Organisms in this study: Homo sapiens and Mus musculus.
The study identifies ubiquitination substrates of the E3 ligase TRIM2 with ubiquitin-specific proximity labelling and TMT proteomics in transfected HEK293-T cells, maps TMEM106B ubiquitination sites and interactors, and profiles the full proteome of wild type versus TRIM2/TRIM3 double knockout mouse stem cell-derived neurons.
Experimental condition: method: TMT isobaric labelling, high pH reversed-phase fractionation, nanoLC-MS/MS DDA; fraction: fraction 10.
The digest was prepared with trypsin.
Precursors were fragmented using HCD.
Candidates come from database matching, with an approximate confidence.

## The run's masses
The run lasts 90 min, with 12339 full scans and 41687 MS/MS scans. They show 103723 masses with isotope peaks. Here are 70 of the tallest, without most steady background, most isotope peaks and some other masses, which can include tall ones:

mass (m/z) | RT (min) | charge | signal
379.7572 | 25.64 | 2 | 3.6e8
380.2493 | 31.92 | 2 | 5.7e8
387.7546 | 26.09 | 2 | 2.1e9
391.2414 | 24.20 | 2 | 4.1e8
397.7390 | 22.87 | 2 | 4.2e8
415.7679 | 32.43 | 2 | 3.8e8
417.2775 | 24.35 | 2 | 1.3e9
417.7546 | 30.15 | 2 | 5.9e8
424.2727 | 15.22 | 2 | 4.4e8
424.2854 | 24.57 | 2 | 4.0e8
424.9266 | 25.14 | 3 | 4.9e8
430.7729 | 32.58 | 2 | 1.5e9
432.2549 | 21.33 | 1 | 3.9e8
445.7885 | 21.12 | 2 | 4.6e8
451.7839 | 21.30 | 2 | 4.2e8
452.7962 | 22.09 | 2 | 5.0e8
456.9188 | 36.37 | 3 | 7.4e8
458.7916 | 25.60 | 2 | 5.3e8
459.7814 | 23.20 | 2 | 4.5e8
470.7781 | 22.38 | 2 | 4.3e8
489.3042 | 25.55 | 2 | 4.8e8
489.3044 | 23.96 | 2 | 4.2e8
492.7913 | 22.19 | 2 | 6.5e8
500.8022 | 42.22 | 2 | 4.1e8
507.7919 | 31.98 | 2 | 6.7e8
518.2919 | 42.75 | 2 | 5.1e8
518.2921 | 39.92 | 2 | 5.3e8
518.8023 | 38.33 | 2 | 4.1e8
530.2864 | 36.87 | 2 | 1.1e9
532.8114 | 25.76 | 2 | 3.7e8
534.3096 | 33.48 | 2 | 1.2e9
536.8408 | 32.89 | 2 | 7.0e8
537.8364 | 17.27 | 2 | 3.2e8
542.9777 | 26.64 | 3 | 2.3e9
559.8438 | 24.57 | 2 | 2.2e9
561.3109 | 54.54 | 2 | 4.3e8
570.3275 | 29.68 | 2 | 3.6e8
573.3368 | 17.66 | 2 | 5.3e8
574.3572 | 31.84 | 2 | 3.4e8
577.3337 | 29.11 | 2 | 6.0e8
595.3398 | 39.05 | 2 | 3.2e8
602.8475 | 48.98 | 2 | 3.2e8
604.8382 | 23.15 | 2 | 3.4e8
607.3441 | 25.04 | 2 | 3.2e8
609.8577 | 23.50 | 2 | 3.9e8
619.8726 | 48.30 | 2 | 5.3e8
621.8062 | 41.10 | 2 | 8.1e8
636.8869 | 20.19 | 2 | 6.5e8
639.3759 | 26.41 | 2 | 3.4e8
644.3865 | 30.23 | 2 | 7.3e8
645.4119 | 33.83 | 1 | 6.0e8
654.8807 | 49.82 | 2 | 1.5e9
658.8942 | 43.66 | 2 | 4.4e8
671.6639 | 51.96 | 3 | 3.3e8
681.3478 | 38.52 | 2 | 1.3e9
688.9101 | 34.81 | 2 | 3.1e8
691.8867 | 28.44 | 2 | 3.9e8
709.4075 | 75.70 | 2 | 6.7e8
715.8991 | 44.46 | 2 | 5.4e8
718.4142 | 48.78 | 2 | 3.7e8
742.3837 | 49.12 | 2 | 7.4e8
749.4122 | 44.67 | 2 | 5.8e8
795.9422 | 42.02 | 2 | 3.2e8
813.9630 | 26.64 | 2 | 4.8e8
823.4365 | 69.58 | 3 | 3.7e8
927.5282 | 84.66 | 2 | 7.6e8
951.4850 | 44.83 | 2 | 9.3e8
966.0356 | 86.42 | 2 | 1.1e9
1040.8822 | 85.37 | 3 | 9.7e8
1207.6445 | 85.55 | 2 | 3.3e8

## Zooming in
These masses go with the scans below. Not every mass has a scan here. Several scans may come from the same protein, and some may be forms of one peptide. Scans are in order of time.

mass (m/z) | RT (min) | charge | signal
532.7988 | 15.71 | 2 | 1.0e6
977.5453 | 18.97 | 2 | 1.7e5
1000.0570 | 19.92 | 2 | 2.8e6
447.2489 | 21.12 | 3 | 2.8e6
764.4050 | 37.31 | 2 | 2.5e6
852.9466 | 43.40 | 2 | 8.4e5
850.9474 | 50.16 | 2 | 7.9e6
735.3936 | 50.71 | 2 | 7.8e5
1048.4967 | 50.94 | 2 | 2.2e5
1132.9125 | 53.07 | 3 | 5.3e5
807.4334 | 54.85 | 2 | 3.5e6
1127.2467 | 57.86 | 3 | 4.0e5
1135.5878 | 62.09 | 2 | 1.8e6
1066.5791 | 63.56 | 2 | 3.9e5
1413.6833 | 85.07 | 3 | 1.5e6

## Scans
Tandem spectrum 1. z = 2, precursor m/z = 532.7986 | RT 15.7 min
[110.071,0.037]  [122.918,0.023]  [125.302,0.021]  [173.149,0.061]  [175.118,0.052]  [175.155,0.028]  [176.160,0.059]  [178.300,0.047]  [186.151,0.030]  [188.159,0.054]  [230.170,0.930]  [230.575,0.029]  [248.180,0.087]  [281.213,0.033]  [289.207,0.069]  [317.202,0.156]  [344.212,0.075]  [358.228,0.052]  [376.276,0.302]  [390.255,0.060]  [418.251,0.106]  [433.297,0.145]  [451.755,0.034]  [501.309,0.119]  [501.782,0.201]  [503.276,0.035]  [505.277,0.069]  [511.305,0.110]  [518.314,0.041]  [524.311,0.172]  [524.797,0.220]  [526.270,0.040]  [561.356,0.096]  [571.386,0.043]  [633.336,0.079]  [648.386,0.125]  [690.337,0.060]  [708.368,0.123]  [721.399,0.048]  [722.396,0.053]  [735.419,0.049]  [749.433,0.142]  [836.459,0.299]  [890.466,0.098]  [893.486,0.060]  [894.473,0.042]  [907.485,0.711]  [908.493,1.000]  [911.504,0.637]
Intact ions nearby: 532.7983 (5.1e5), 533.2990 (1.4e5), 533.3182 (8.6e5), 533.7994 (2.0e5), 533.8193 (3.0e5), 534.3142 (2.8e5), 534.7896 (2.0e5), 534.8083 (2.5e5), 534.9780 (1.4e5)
Best match: no peptide assigned

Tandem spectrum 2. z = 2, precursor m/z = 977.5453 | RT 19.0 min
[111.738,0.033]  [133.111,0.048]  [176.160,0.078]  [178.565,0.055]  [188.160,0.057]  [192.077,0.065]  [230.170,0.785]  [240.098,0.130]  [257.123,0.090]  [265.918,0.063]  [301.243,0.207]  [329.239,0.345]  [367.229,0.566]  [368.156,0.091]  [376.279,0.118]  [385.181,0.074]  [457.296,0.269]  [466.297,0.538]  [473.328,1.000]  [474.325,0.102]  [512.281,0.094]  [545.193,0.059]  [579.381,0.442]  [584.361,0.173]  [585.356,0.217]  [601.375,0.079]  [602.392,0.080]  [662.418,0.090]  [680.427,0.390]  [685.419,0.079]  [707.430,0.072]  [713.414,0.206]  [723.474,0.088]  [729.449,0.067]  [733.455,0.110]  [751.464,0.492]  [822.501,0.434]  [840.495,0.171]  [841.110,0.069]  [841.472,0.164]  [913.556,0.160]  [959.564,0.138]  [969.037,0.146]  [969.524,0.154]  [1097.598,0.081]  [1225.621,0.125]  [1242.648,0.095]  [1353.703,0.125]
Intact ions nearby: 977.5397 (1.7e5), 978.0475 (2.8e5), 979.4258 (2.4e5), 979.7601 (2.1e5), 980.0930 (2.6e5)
Best match: [TMT6plex]-VQQQQQQQQQPK[TMT6plex], 99%
Marked peaks:
* 473.328 = y2
* 230.170 = whole tag
* 329.239 = b1
* 457.296 = b2
* 585.356 = b3
* 301.243 = a1
* 713.414 = b4
* 584.361 = y3-NH3
* 841.472 = b5
* 969.524 = b6
* 969.037 = prec-NH3^2
* 1353.703 = b9
* 376.279 = y1
* 1097.598 = b7
* 685.419 = a4
* 385.181 = int QQQ
* 729.449 = y4

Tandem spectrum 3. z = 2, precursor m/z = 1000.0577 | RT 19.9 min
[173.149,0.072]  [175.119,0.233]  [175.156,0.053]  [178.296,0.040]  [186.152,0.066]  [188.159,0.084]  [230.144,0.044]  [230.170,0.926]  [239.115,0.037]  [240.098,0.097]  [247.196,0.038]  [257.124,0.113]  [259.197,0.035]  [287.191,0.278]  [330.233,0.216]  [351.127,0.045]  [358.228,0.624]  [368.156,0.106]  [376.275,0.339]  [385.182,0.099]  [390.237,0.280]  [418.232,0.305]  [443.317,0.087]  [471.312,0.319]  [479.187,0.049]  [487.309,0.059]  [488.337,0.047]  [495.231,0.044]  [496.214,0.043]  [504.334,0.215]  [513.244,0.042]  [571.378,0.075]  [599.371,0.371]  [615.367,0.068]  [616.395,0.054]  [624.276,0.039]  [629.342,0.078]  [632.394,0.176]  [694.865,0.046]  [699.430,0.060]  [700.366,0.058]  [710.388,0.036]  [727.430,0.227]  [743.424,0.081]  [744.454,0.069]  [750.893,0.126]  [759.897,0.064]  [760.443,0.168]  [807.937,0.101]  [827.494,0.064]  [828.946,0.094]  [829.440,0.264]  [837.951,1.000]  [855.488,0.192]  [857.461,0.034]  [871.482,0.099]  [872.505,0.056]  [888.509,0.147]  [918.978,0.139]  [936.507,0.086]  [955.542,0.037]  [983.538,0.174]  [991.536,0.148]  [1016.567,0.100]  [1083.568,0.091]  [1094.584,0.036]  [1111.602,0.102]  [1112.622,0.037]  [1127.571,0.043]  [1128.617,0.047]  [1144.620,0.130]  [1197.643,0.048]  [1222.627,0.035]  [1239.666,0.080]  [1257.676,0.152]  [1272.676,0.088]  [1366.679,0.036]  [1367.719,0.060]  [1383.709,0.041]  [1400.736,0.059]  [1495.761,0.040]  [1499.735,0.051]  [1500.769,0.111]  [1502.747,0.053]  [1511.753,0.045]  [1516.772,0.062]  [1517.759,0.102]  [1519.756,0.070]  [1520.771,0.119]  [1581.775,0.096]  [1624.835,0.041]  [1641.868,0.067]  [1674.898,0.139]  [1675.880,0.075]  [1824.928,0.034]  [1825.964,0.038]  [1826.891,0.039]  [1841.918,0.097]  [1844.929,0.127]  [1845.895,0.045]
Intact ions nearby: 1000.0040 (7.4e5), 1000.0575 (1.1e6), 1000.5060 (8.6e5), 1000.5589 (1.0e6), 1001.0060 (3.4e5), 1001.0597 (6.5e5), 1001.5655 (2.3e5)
Best match: [TMT6plex]-QLQQQQQQQQQK[TMT6plex], 99%
Marked peaks:
* 230.170 = whole tag
* 358.228 = b1
* 599.371 = b3
* 376.275 = y1
* 471.312 = b2
* 727.430 = b4
* 330.233 = a1
* 504.334 = y2
* 855.488 = b5
* 632.394 = y3
* 983.538 = b6
* 760.443 = y4
* 991.536 = prec-NH3^2
* 888.509 = y5
* 1144.620 = y7
* 1111.602 = b7
* 1016.567 = y6
* 385.182 = int QQQ
* 871.482 = y5-NH3
* 1272.676 = y8
* 443.317 = a2
* 743.424 = y4-NH3
* 1239.666 = b8
* 571.378 = a3
* 615.367 = y3-NH3
* 1641.868 = y11
* 827.494 = a5
* 699.430 = a4
* 1367.719 = b9
* 487.309 = y2-NH3
* 1400.736 = y9
* 513.244 = int QQQQ
* 1383.709 = y9-NH3
* 1094.584 = b7-NH3
* 1222.627 = b8-NH3

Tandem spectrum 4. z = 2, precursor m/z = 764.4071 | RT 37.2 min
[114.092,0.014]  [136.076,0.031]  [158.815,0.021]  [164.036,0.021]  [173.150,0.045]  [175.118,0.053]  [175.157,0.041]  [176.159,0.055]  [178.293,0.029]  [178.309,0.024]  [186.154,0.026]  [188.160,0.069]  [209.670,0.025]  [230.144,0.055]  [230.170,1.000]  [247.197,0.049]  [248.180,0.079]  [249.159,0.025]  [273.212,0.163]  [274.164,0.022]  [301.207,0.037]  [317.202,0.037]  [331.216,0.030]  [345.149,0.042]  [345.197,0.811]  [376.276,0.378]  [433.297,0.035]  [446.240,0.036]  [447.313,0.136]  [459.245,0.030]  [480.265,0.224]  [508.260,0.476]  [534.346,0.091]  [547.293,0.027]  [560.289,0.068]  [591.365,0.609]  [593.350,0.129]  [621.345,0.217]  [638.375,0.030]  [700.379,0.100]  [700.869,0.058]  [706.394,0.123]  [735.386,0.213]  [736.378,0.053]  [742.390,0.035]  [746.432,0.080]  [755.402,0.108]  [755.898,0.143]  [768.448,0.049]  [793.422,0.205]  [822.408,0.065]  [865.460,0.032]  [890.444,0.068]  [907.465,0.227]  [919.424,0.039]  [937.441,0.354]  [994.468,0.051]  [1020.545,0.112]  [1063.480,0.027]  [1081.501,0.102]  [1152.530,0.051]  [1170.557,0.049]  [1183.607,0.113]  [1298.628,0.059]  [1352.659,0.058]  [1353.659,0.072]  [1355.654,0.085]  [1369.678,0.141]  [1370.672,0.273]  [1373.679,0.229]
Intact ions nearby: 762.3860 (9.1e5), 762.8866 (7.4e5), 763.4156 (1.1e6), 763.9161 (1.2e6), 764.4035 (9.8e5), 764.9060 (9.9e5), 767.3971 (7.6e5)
Best match: [TMT6plex]-DYLNSDGSAK[TMT6plex], 99%
Marked peaks:
* 230.170 = whole tag
* 345.197 = b1
* 591.365 = y4
* 508.260 = b2
* 376.276 = y1
* 937.441 = b6
* 907.465 = y7
* 480.265 = a2
* 621.345 = b3
* 735.386 = b4
* 793.422 = y6
* 755.898 = prec-NH3^2
* 447.313 = y2
* 593.350 = a3
* 706.394 = y5
* 1183.607 = y9
* 1020.545 = y8
* 755.402 = prec-H2O^2
* 1081.501 = b8
* 534.346 = y3
* 890.444 = y7-NH3
* 822.408 = b5
* 994.468 = b7
* 1152.530 = b9
* 919.424 = b6-H2O
* 317.202 = a1
* 136.076 = Y immonium
* 1063.480 = b8-H2O

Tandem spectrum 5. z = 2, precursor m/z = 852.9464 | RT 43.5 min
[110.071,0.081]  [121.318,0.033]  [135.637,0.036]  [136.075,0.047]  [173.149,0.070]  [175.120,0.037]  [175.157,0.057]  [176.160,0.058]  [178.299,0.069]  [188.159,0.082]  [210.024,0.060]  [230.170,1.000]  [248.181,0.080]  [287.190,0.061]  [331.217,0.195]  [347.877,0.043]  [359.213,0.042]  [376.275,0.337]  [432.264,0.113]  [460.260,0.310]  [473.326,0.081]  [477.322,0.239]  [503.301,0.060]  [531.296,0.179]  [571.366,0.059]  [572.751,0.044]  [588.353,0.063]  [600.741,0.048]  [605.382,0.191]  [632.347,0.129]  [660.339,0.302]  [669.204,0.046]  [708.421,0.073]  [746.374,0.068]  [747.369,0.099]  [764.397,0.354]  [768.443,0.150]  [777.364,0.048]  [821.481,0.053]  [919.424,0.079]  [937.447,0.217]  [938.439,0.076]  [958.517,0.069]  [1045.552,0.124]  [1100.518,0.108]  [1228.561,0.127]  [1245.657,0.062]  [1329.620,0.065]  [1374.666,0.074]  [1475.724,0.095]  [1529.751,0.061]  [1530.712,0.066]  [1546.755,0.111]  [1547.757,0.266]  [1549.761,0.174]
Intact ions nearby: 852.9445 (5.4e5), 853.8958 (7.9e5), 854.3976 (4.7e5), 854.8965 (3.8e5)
Best match: [TMT6plex]-TEAESW[Trp->Kynurenin]YQTK[TMT6plex], 90%
Marked peaks:
* 230.170 = whole tag
* 376.275 = y1
* 460.260 = b2
* 660.339 = b4
* 477.322 = y2
* 937.447 = b6
* 331.217 = b1
* 605.382 = y3
* 531.296 = b3
* 768.443 = y4
* 632.347 = a4
* 1228.561 = b8
* 1045.552 = y6
* 432.264 = a2
* 1100.518 = b7
* 747.369 = b5
* 919.424 = b6-H2O
* 1374.666 = y9
* 958.517 = y5
* 1329.620 = b9
* 588.353 = y3-NH3
* 503.301 = a3
* 136.075 = Y immonium

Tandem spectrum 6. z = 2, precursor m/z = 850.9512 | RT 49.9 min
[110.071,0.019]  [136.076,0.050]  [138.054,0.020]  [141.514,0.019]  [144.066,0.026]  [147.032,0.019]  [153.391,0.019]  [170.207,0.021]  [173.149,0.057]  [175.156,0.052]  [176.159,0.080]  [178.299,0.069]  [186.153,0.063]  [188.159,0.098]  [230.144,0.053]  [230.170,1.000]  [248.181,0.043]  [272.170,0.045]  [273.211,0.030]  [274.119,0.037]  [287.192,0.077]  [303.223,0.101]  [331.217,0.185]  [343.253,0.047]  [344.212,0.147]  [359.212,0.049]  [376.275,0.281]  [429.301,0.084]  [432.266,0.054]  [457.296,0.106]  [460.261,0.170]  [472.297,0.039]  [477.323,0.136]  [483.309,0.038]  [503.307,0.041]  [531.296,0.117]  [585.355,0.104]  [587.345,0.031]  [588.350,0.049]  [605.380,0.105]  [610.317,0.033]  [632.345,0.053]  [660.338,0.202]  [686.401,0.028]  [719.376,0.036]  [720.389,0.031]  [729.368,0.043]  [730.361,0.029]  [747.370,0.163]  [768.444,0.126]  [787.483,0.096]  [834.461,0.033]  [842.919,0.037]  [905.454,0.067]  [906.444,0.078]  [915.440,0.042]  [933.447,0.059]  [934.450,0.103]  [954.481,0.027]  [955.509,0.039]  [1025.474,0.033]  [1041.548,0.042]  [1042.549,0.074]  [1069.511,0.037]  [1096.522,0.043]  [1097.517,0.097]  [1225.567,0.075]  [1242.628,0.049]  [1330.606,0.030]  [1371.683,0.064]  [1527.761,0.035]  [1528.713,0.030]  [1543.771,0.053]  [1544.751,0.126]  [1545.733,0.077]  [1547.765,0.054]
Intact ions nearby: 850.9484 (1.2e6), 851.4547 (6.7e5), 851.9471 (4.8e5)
Against scan 5, this peptide measures about 3.99 Da lighter. The peaks in common include that scan's b2, b3, b4, b5, y1, y2, y3 and y4. Moved by the same mass: scan 5's b6 to 933.447, y6 to 1041.548.
Best match: [TMT6plex]-TEAESWYQTK[TMT6plex], 99%
Marked peaks:
* 230.170 = whole tag
* 376.275 = y1
* 660.338 = b4
* 331.217 = b1
* 460.261 = b2
* 747.370 = b5
* 477.323 = y2
* 768.444 = y4
* 531.296 = b3
* 605.380 = y3
* 303.223 = a1
* 905.454 = a6
* 933.447 = b6
* 432.266 = a2
* 632.345 = a4
* 136.076 = Y immonium
* 588.350 = y3-NH3
* 915.440 = b6-H2O
* 1041.548 = y6
* 719.376 = a5

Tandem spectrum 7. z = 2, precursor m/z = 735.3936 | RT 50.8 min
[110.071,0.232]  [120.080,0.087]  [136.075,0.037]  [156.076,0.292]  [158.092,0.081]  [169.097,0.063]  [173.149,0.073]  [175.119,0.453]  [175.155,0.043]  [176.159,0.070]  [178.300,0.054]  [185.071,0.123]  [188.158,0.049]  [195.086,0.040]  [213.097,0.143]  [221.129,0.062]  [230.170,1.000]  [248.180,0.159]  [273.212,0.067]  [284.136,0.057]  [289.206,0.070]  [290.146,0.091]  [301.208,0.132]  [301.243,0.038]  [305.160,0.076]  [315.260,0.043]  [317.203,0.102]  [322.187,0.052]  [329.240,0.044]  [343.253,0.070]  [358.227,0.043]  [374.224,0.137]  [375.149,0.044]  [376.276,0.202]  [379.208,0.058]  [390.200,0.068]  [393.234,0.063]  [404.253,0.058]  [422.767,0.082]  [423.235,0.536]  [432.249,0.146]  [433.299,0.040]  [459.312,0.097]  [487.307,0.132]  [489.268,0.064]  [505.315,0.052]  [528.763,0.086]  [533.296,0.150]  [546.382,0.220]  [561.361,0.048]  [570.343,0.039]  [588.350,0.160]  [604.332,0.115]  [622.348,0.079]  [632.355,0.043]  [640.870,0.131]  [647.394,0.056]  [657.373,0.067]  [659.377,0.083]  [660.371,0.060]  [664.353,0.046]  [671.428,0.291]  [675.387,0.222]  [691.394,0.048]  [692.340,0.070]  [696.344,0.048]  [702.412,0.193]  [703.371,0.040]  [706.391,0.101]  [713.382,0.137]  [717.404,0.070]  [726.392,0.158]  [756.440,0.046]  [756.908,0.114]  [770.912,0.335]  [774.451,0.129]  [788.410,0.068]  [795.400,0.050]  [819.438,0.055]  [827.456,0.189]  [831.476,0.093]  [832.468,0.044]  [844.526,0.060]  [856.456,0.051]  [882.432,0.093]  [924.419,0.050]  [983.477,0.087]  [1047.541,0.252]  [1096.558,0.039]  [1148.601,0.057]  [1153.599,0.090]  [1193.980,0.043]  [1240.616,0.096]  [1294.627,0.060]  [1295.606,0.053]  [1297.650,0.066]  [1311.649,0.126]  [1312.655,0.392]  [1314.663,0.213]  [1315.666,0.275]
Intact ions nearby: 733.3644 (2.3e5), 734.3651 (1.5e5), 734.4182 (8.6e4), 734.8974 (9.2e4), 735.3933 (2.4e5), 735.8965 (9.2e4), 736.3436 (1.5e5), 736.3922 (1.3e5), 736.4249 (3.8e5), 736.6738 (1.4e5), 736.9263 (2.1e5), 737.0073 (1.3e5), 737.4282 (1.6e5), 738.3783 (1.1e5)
Best match: [TMT6plex]-SGLTSVGTDTFR, 99%
Marked peaks:
* 230.170 = whole tag
* 423.235 = y3
* 175.119 = y1
* 1047.541 = b9
* 675.387 = b5
* 588.350 = b4
* 726.392 = prec-H2O^2
* 374.224 = b2
* 487.307 = b3
* 774.451 = b6
* 317.203 = b1
* 459.312 = a3
* 882.432 = y8
* 831.476 = b7
* 1153.599 = y11
* 120.080 = F immonium
* 983.477 = y9
* 158.092 = y1-NH3
* 305.160 = y2-NH3
* 289.206 = a1
* 657.373 = b5-H2O
* 1148.601 = b10
* 647.394 = a5
* 322.187 = y2
* 795.400 = y7
* 756.440 = b6-H2O
* 375.149 = int GTDT
* 570.343 = b4-H2O
* 1096.558 = y10

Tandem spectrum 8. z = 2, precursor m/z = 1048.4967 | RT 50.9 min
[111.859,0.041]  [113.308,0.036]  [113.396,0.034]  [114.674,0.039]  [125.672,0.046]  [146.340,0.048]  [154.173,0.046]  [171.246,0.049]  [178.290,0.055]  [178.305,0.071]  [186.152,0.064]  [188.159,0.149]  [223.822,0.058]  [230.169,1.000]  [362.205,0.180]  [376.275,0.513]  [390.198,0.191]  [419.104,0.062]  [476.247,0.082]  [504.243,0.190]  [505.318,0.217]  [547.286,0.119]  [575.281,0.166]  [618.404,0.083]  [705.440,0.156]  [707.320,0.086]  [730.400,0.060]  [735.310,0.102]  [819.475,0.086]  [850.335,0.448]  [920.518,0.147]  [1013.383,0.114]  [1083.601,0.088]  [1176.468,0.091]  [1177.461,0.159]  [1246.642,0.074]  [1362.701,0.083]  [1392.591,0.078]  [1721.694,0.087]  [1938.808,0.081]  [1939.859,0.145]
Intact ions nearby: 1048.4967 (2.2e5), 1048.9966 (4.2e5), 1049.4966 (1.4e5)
Best match: [TMT6plex]-C[Carbamidomethyl]NAC[Carbamidomethyl]DYYTNSLEK[TMT6plex], 99%
Marked peaks:
* 230.169 = whole tag
* 376.275 = y1
* 850.335 = b5
* 505.318 = y2
* 390.198 = b1
* 504.243 = b2
* 362.205 = a1
* 575.281 = b3
* 705.440 = y4
* 920.518 = y6
* 547.286 = a3
* 1013.383 = b6
* 735.310 = b4
* 1176.468 = b7
* 1083.601 = y7
* 819.475 = y5
* 618.404 = y3
* 476.247 = a2
* 1246.642 = y8

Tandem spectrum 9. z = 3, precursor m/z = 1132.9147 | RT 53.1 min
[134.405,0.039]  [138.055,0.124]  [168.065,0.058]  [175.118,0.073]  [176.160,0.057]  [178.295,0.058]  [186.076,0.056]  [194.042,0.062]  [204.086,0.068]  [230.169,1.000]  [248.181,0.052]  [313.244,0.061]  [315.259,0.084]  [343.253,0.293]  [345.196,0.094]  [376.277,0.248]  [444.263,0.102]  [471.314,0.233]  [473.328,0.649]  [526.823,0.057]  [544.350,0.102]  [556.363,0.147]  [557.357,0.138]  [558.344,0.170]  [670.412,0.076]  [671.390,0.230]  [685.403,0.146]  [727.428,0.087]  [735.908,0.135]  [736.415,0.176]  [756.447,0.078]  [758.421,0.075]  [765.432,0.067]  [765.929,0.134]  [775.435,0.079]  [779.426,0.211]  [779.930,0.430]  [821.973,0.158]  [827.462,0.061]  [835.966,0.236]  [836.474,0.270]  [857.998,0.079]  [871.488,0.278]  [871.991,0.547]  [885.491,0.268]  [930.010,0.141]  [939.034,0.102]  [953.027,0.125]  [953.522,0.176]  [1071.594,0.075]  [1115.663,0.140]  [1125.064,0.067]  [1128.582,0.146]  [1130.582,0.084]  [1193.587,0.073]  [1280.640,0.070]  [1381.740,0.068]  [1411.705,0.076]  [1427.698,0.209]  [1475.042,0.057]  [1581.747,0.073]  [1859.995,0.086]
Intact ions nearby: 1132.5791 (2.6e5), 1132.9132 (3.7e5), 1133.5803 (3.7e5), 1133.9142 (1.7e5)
Best match: [TMT6plex]-LQAESK[TMT6plex]PEESLAYPSDGGEGTGNM[Oxidation]PK[TMT6plex] at M+1, 65%; [TMT6plex]-LQAESK[TMT6plex]PEESLAYP[Oxidation]SDGGEGTGNMPK[TMT6plex] at M+1, 35%
Localization is not certain.
Marked peaks for the first candidate:
* 230.169 = whole tag
* 473.328 = y2
* 871.991 = b12^2 13C
* 779.930 = b10^2 13C
* 343.253 = b1
* 871.488 = b12^2
* 836.474 = b11^2 13C
* 885.491 = y7-CH4SO
* 376.277 = y1
* 835.966 = b11^2
* 471.314 = b2
* 671.390 = b4
* 779.426 = b10^2
* 1427.698 = y23^2
* 736.415 = b9^2 13C
* 953.522 = b13^2 13C
* 558.344 = b6^2
* 556.363 = y3-CH4SO
* 1128.582 = y10-CH4SO
* 1115.663 = b6
* 735.908 = b9^2
* 953.027 = b13^2
* 727.428 = y5-CH4SO
* 315.259 = a1
* 758.421 = b5
* 827.462 = b11-NH3^2

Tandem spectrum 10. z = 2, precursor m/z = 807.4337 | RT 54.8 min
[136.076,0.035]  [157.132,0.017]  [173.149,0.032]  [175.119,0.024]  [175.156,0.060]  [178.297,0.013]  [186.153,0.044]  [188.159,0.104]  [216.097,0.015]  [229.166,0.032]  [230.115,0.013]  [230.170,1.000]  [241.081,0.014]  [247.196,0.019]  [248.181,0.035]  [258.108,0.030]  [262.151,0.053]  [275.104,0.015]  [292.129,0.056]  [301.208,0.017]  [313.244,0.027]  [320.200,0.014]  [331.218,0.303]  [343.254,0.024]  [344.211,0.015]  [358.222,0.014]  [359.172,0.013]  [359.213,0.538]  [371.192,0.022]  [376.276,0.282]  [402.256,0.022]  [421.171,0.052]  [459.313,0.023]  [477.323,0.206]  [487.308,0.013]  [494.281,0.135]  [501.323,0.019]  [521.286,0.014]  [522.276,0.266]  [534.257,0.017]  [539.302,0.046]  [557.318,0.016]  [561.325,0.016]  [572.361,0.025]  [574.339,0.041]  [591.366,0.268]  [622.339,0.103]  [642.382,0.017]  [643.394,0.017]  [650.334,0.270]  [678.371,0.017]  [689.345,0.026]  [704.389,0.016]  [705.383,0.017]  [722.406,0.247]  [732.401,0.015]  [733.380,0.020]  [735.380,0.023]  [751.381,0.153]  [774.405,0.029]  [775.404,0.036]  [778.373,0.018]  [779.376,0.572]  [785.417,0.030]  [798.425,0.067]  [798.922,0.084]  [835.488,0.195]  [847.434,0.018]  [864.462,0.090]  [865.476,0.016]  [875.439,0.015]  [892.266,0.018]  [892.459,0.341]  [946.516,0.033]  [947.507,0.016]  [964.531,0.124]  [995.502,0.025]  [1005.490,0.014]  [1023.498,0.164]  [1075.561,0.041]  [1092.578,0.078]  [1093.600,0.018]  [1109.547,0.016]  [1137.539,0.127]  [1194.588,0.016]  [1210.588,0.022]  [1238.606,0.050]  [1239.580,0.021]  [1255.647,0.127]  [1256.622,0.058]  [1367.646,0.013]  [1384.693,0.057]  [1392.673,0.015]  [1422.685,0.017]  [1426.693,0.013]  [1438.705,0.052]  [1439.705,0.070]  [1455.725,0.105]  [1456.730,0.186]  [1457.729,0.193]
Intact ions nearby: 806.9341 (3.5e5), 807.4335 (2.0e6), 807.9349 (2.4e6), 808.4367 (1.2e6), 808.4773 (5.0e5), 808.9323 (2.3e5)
Best match: [TMT6plex]-EYQELMNTK[TMT6plex], 99%
Marked peaks:
* 230.170 = whole tag
* 779.376 = b4
* 359.213 = b1
* 892.459 = b5
* 331.218 = a1
* 376.276 = y1
* 650.334 = b3
* 591.366 = y3
* 522.276 = b2
* 722.406 = y4
* 477.323 = y2
* 835.488 = y5
* 1023.498 = b6
* 751.381 = a4
* 494.281 = a2
* 1255.647 = y8
* 1137.539 = b7
* 964.531 = y6
* 622.339 = a3
* 864.462 = a5
* 798.922 = prec-NH3^2
* 798.425 = prec-H2O^2
* 292.129 = int YQ
* 421.171 = int YQE
* 574.339 = y3-NH3
* 1075.561 = y7-NH3
* 136.076 = Y immonium
* 946.516 = y6-H2O
* 258.108 = int QE
* 995.502 = a6
* 459.313 = y2-H2O
* 371.192 = int QEL
* 534.257 = int YQEL
* 705.383 = y4-NH3
* 704.389 = y4-H2O
* 947.507 = y6-NH3
* 1109.547 = a7
* 216.097 = int NT
* 875.439 = b5-NH3
* 1005.490 = b6-H2O
* 359.172 = int LMN
* 230.115 = int QE-CO

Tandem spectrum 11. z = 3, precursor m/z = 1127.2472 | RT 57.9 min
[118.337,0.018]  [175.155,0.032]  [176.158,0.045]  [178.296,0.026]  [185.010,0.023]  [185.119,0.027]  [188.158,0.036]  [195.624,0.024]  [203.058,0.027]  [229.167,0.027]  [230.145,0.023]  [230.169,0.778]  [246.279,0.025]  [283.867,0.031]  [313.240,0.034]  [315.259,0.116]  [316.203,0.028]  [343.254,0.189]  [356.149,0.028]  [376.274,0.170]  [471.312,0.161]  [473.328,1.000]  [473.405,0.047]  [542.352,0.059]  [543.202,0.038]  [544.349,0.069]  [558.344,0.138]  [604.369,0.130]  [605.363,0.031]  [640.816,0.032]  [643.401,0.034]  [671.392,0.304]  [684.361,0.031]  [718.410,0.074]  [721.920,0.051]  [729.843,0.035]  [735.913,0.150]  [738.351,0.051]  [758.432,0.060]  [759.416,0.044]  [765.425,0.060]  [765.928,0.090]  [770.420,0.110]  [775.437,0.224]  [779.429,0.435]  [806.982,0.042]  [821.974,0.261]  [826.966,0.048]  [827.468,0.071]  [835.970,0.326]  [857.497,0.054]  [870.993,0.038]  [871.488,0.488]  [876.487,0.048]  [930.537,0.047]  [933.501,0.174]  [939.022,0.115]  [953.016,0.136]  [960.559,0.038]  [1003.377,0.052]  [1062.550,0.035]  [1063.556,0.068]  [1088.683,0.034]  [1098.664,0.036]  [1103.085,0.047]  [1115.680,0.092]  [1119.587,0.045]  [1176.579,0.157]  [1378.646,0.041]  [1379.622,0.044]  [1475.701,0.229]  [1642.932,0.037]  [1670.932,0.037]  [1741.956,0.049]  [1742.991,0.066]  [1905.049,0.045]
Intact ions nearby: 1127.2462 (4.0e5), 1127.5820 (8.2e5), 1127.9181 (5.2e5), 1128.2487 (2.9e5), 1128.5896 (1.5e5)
Best match: [TMT6plex]-LQAESK[TMT6plex]PEESLAYPSDGGEGTGNMPK[TMT6plex], 99%
Marked peaks:
* 473.328 = y2
* 230.169 = whole tag
* 871.488 = b12^2
* 779.429 = b10^2
* 835.970 = b11^2
* 671.392 = b4
* 1475.701 = y13
* 775.437 = y5
* 343.254 = b1
* 933.501 = y7
* 376.274 = y1
* 471.312 = b2
* 1176.579 = y10
* 735.913 = b9^2
* 558.344 = b6^2
* 953.016 = b13^2
* 604.369 = y3
* 315.259 = a1
* 770.420 = b10-H2O^2
* 1115.680 = b6
* 718.410 = y4
* 827.468 = b11-H2O^2 13C
* 542.352 = b3
* 738.351 = y13^2
* 1741.956 = b12
* 876.487 = y6
* 826.966 = b11-H2O^2
* 1905.049 = b13
* 1378.646 = y12
* 543.202 = int PSDGGE
* 1670.932 = b11
* 1642.932 = a11
* 1098.664 = b6-NH3
* 729.843 = y13-NH3^2
* 1062.550 = y8
* 643.401 = a4

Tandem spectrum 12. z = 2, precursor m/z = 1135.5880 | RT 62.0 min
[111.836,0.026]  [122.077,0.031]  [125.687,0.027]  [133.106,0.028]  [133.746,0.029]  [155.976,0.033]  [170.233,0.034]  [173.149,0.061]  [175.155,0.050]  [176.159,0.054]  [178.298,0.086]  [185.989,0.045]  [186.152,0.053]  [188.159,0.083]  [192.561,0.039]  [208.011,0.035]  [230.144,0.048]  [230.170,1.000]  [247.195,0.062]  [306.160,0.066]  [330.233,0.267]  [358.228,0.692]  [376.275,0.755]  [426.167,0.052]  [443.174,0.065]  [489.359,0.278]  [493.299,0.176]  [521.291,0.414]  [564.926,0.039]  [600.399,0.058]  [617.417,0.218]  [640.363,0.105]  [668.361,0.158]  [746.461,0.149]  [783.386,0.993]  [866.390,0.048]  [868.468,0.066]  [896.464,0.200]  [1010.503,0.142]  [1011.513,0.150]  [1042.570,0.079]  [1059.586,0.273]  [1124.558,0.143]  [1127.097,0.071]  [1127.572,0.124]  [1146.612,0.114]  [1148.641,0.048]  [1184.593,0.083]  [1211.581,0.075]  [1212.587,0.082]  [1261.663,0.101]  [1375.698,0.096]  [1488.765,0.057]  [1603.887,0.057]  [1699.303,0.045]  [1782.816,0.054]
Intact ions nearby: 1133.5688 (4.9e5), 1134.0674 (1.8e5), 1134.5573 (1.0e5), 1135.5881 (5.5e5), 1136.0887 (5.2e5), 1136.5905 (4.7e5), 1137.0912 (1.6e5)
Best match: [TMT6plex]-QYFDINNSPSEEQIK[TMT6plex], 99%
Marked peaks:
* 230.170 = whole tag
* 783.386 = b4
* 376.275 = y1
* 358.228 = b1
* 521.291 = b2
* 489.359 = y2
* 1059.586 = y7
* 330.233 = a1
* 617.417 = y3
* 896.464 = b5
* 493.299 = a2
* 668.361 = b3
* 1011.513 = b6 13C
* 746.461 = y4
* 1124.558 = b7
* 1010.503 = b6
* 1146.612 = y8
* 640.363 = a3
* 1212.587 = b8 13C
* 1042.570 = y7-NH3
* 1211.581 = b8
* 443.174 = int PSEE
* 426.167 = int YFD

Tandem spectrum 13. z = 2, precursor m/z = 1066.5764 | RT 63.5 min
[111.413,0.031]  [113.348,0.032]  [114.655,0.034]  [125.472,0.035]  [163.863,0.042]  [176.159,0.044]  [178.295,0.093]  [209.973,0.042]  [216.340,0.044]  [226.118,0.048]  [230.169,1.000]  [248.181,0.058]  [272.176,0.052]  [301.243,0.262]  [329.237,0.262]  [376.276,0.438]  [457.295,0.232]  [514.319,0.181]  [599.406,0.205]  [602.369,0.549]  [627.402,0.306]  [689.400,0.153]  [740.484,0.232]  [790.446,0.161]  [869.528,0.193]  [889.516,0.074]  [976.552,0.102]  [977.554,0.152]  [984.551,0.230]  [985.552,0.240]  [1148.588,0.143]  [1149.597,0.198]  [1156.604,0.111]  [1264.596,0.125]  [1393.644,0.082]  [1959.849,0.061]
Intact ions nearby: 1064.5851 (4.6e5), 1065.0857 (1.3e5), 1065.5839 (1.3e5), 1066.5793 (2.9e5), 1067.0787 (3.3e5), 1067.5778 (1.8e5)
Best match: [TMT6plex]-VQGLLEN[Deamidated]GDSVTSPEK[TMT6plex], 90%
Marked peaks:
* 230.169 = whole tag
* 602.369 = y3
* 376.276 = y1
* 627.402 = b4
* 329.237 = b1
* 301.243 = a1
* 985.552 = b7 13C
* 740.484 = b5
* 457.295 = b2
* 984.551 = b7
* 599.406 = a4
* 1149.597 = y9 13C
* 869.528 = b6
* 514.319 = b3
* 790.446 = y5
* 689.400 = y4
* 1148.588 = y9
* 1156.604 = b9
* 976.552 = y7
* 889.516 = y6

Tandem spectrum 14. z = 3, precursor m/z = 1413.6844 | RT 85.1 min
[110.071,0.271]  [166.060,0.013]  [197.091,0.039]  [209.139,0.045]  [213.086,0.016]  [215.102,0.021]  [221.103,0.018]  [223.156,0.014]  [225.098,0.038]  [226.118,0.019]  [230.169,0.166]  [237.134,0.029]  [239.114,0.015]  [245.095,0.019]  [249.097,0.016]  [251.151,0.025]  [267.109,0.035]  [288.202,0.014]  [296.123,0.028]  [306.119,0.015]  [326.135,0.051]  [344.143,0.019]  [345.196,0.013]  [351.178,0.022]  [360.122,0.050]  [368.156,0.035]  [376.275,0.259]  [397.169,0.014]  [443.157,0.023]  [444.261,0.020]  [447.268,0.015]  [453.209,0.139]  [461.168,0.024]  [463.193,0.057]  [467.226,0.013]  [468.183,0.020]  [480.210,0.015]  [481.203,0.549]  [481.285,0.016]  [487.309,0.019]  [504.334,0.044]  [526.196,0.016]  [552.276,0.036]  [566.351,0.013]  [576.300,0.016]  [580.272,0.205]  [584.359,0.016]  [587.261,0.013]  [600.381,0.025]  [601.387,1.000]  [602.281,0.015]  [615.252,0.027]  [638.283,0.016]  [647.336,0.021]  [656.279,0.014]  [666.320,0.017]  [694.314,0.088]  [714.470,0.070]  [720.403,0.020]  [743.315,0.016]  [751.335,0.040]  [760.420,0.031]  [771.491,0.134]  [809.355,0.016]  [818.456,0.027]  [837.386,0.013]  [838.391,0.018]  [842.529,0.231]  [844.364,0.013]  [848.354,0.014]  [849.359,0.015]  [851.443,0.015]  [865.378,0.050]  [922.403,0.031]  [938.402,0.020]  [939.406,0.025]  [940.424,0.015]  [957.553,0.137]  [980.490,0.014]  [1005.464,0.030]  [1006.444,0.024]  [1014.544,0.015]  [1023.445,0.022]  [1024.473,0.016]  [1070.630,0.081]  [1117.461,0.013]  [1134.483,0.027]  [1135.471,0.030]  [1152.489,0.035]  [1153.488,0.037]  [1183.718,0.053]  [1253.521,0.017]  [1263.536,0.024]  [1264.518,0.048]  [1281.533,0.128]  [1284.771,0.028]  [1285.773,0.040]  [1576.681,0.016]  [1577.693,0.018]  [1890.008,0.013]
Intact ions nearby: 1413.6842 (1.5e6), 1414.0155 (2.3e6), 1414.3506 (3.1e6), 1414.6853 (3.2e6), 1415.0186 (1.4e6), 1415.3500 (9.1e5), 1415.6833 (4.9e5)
Best match: [Acetyl]-ATEHVNGNGTEEPM[Oxidation]DTTSAVIHSENFQTLLDAGLPQK[TMT6plex], 99%
Marked peaks:
* 601.387 = y3
* 481.203 = b4
* 110.071 = H immonium
* 376.275 = y1
* 842.529 = y6
* 580.272 = b5
* 230.169 = whole tag
* 453.209 = a4
* 957.553 = y7
* 771.491 = y5
* 1281.533 = b12
* 694.314 = b6
* 1070.630 = y8
* 714.470 = y4
* 463.193 = b4-H2O
* 1183.718 = y9
* 326.135 = b3-H2O
* 865.378 = b8
* 360.122 = int PM[Oxidation]D
* 209.139 = int HV-CO
* 504.334 = y2
* 751.335 = b7
* 1285.773 = y10 13C
* 197.091 = b2-H2O
* 225.098 = int HS
* 1153.488 = b11 13C
* 552.276 = a5
* 1152.489 = b11
* 267.109 = int EH
* 368.156 = int TEH
* 922.403 = b9
* 1135.471 = b11-NH3
* 237.134 = int HV
* 1284.771 = y10
* 1134.483 = b11-H2O
* 251.151 = int IH
* 461.168 = int PM[Oxidation]DT
* 1023.445 = b10
* 351.178 = int HVN
* 215.102 = b2
* 468.183 = int HSEN
* 344.143 = b3
* 245.095 = int PM[Oxidation]
* 487.309 = y2-NH3
* 226.118 = int PQ
* 666.320 = a6
* 584.359 = y3-NH3
* 1576.681 = b29-NH3^2
* 249.097 = int EH-H2O
* 239.114 = int EH-CO
* 848.354 = b8-NH3
* 223.156 = int IH-CO
* 837.386 = a8
* 467.226 = int TEHV
* 1890.008 = y15

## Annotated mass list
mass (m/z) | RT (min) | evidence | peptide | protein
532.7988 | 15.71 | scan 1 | unknown | -
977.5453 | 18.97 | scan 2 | [TMT6plex]-VQQQQQQQQQPK[TMT6plex] | Zfhx3
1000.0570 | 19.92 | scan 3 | [TMT6plex]-QLQQQQQQQQQK[TMT6plex] | Zfhx3
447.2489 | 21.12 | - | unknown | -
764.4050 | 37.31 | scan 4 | [TMT6plex]-DYLNSDGSAK[TMT6plex] | Zfhx3
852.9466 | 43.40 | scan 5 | [TMT6plex]-TEAESW[Trp->Kynurenin]YQTK[TMT6plex] | Krt5 (or a close relative), a contaminant
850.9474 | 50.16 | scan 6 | [TMT6plex]-TEAESWYQTK[TMT6plex] | Krt5 (or a close relative), a contaminant
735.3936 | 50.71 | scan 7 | [TMT6plex]-SGLTSVGTDTFR | Zfhx3
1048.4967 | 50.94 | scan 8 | [TMT6plex]-C[Carbamidomethyl]NAC[Carbamidomethyl]DYYTNSLEK[TMT6plex] | Zfhx3
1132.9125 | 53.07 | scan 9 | [TMT6plex]-LQAESK[TMT6plex]PEESLAYPSDGGEGTGNM[Oxidation]PK[TMT6plex] at M+1 (site uncertain) | Kdm5c
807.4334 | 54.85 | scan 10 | [TMT6plex]-EYQELMNTK[TMT6plex] | Krt5 (or a close relative), a contaminant
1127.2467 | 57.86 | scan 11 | [TMT6plex]-LQAESK[TMT6plex]PEESLAYPSDGGEGTGNMPK[TMT6plex] | Kdm5c
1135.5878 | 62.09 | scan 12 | [TMT6plex]-QYFDINNSPSEEQIK[TMT6plex] | Zfhx3
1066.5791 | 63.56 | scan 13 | [TMT6plex]-VQGLLEN[Deamidated]GDSVTSPEK[TMT6plex] | Kdm5c
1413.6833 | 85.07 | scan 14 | [Acetyl]-ATEHVNGNGTEEPM[Oxidation]DTTSAVIHSENFQTLLDAGLPQK[TMT6plex] | Syncrip

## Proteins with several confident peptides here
- Scans 2, 3, 4, 7, 8 and 12: 6 peptides of Zinc finger homeobox protein 3 (Zfhx3, Q61329). These scans cover residues 243-252, 1043-1055, 2169-2183, 3399-3422 and 3714-3725 of its 3726 residues.
- Scans 5, 6 and 10: 2 peptides of Keratin, type II cytoskeletal 5 (Krt5, Q922U2), a common contaminant. These scans cover residues 349-358 and 446-454 of its 580 residues.
- Scans 9, 11 and 13: 2 peptides of Lysine-specific demethylase 5C (Kdm5c, P41230). These scans cover residues 1315-1356 of its 1554 residues.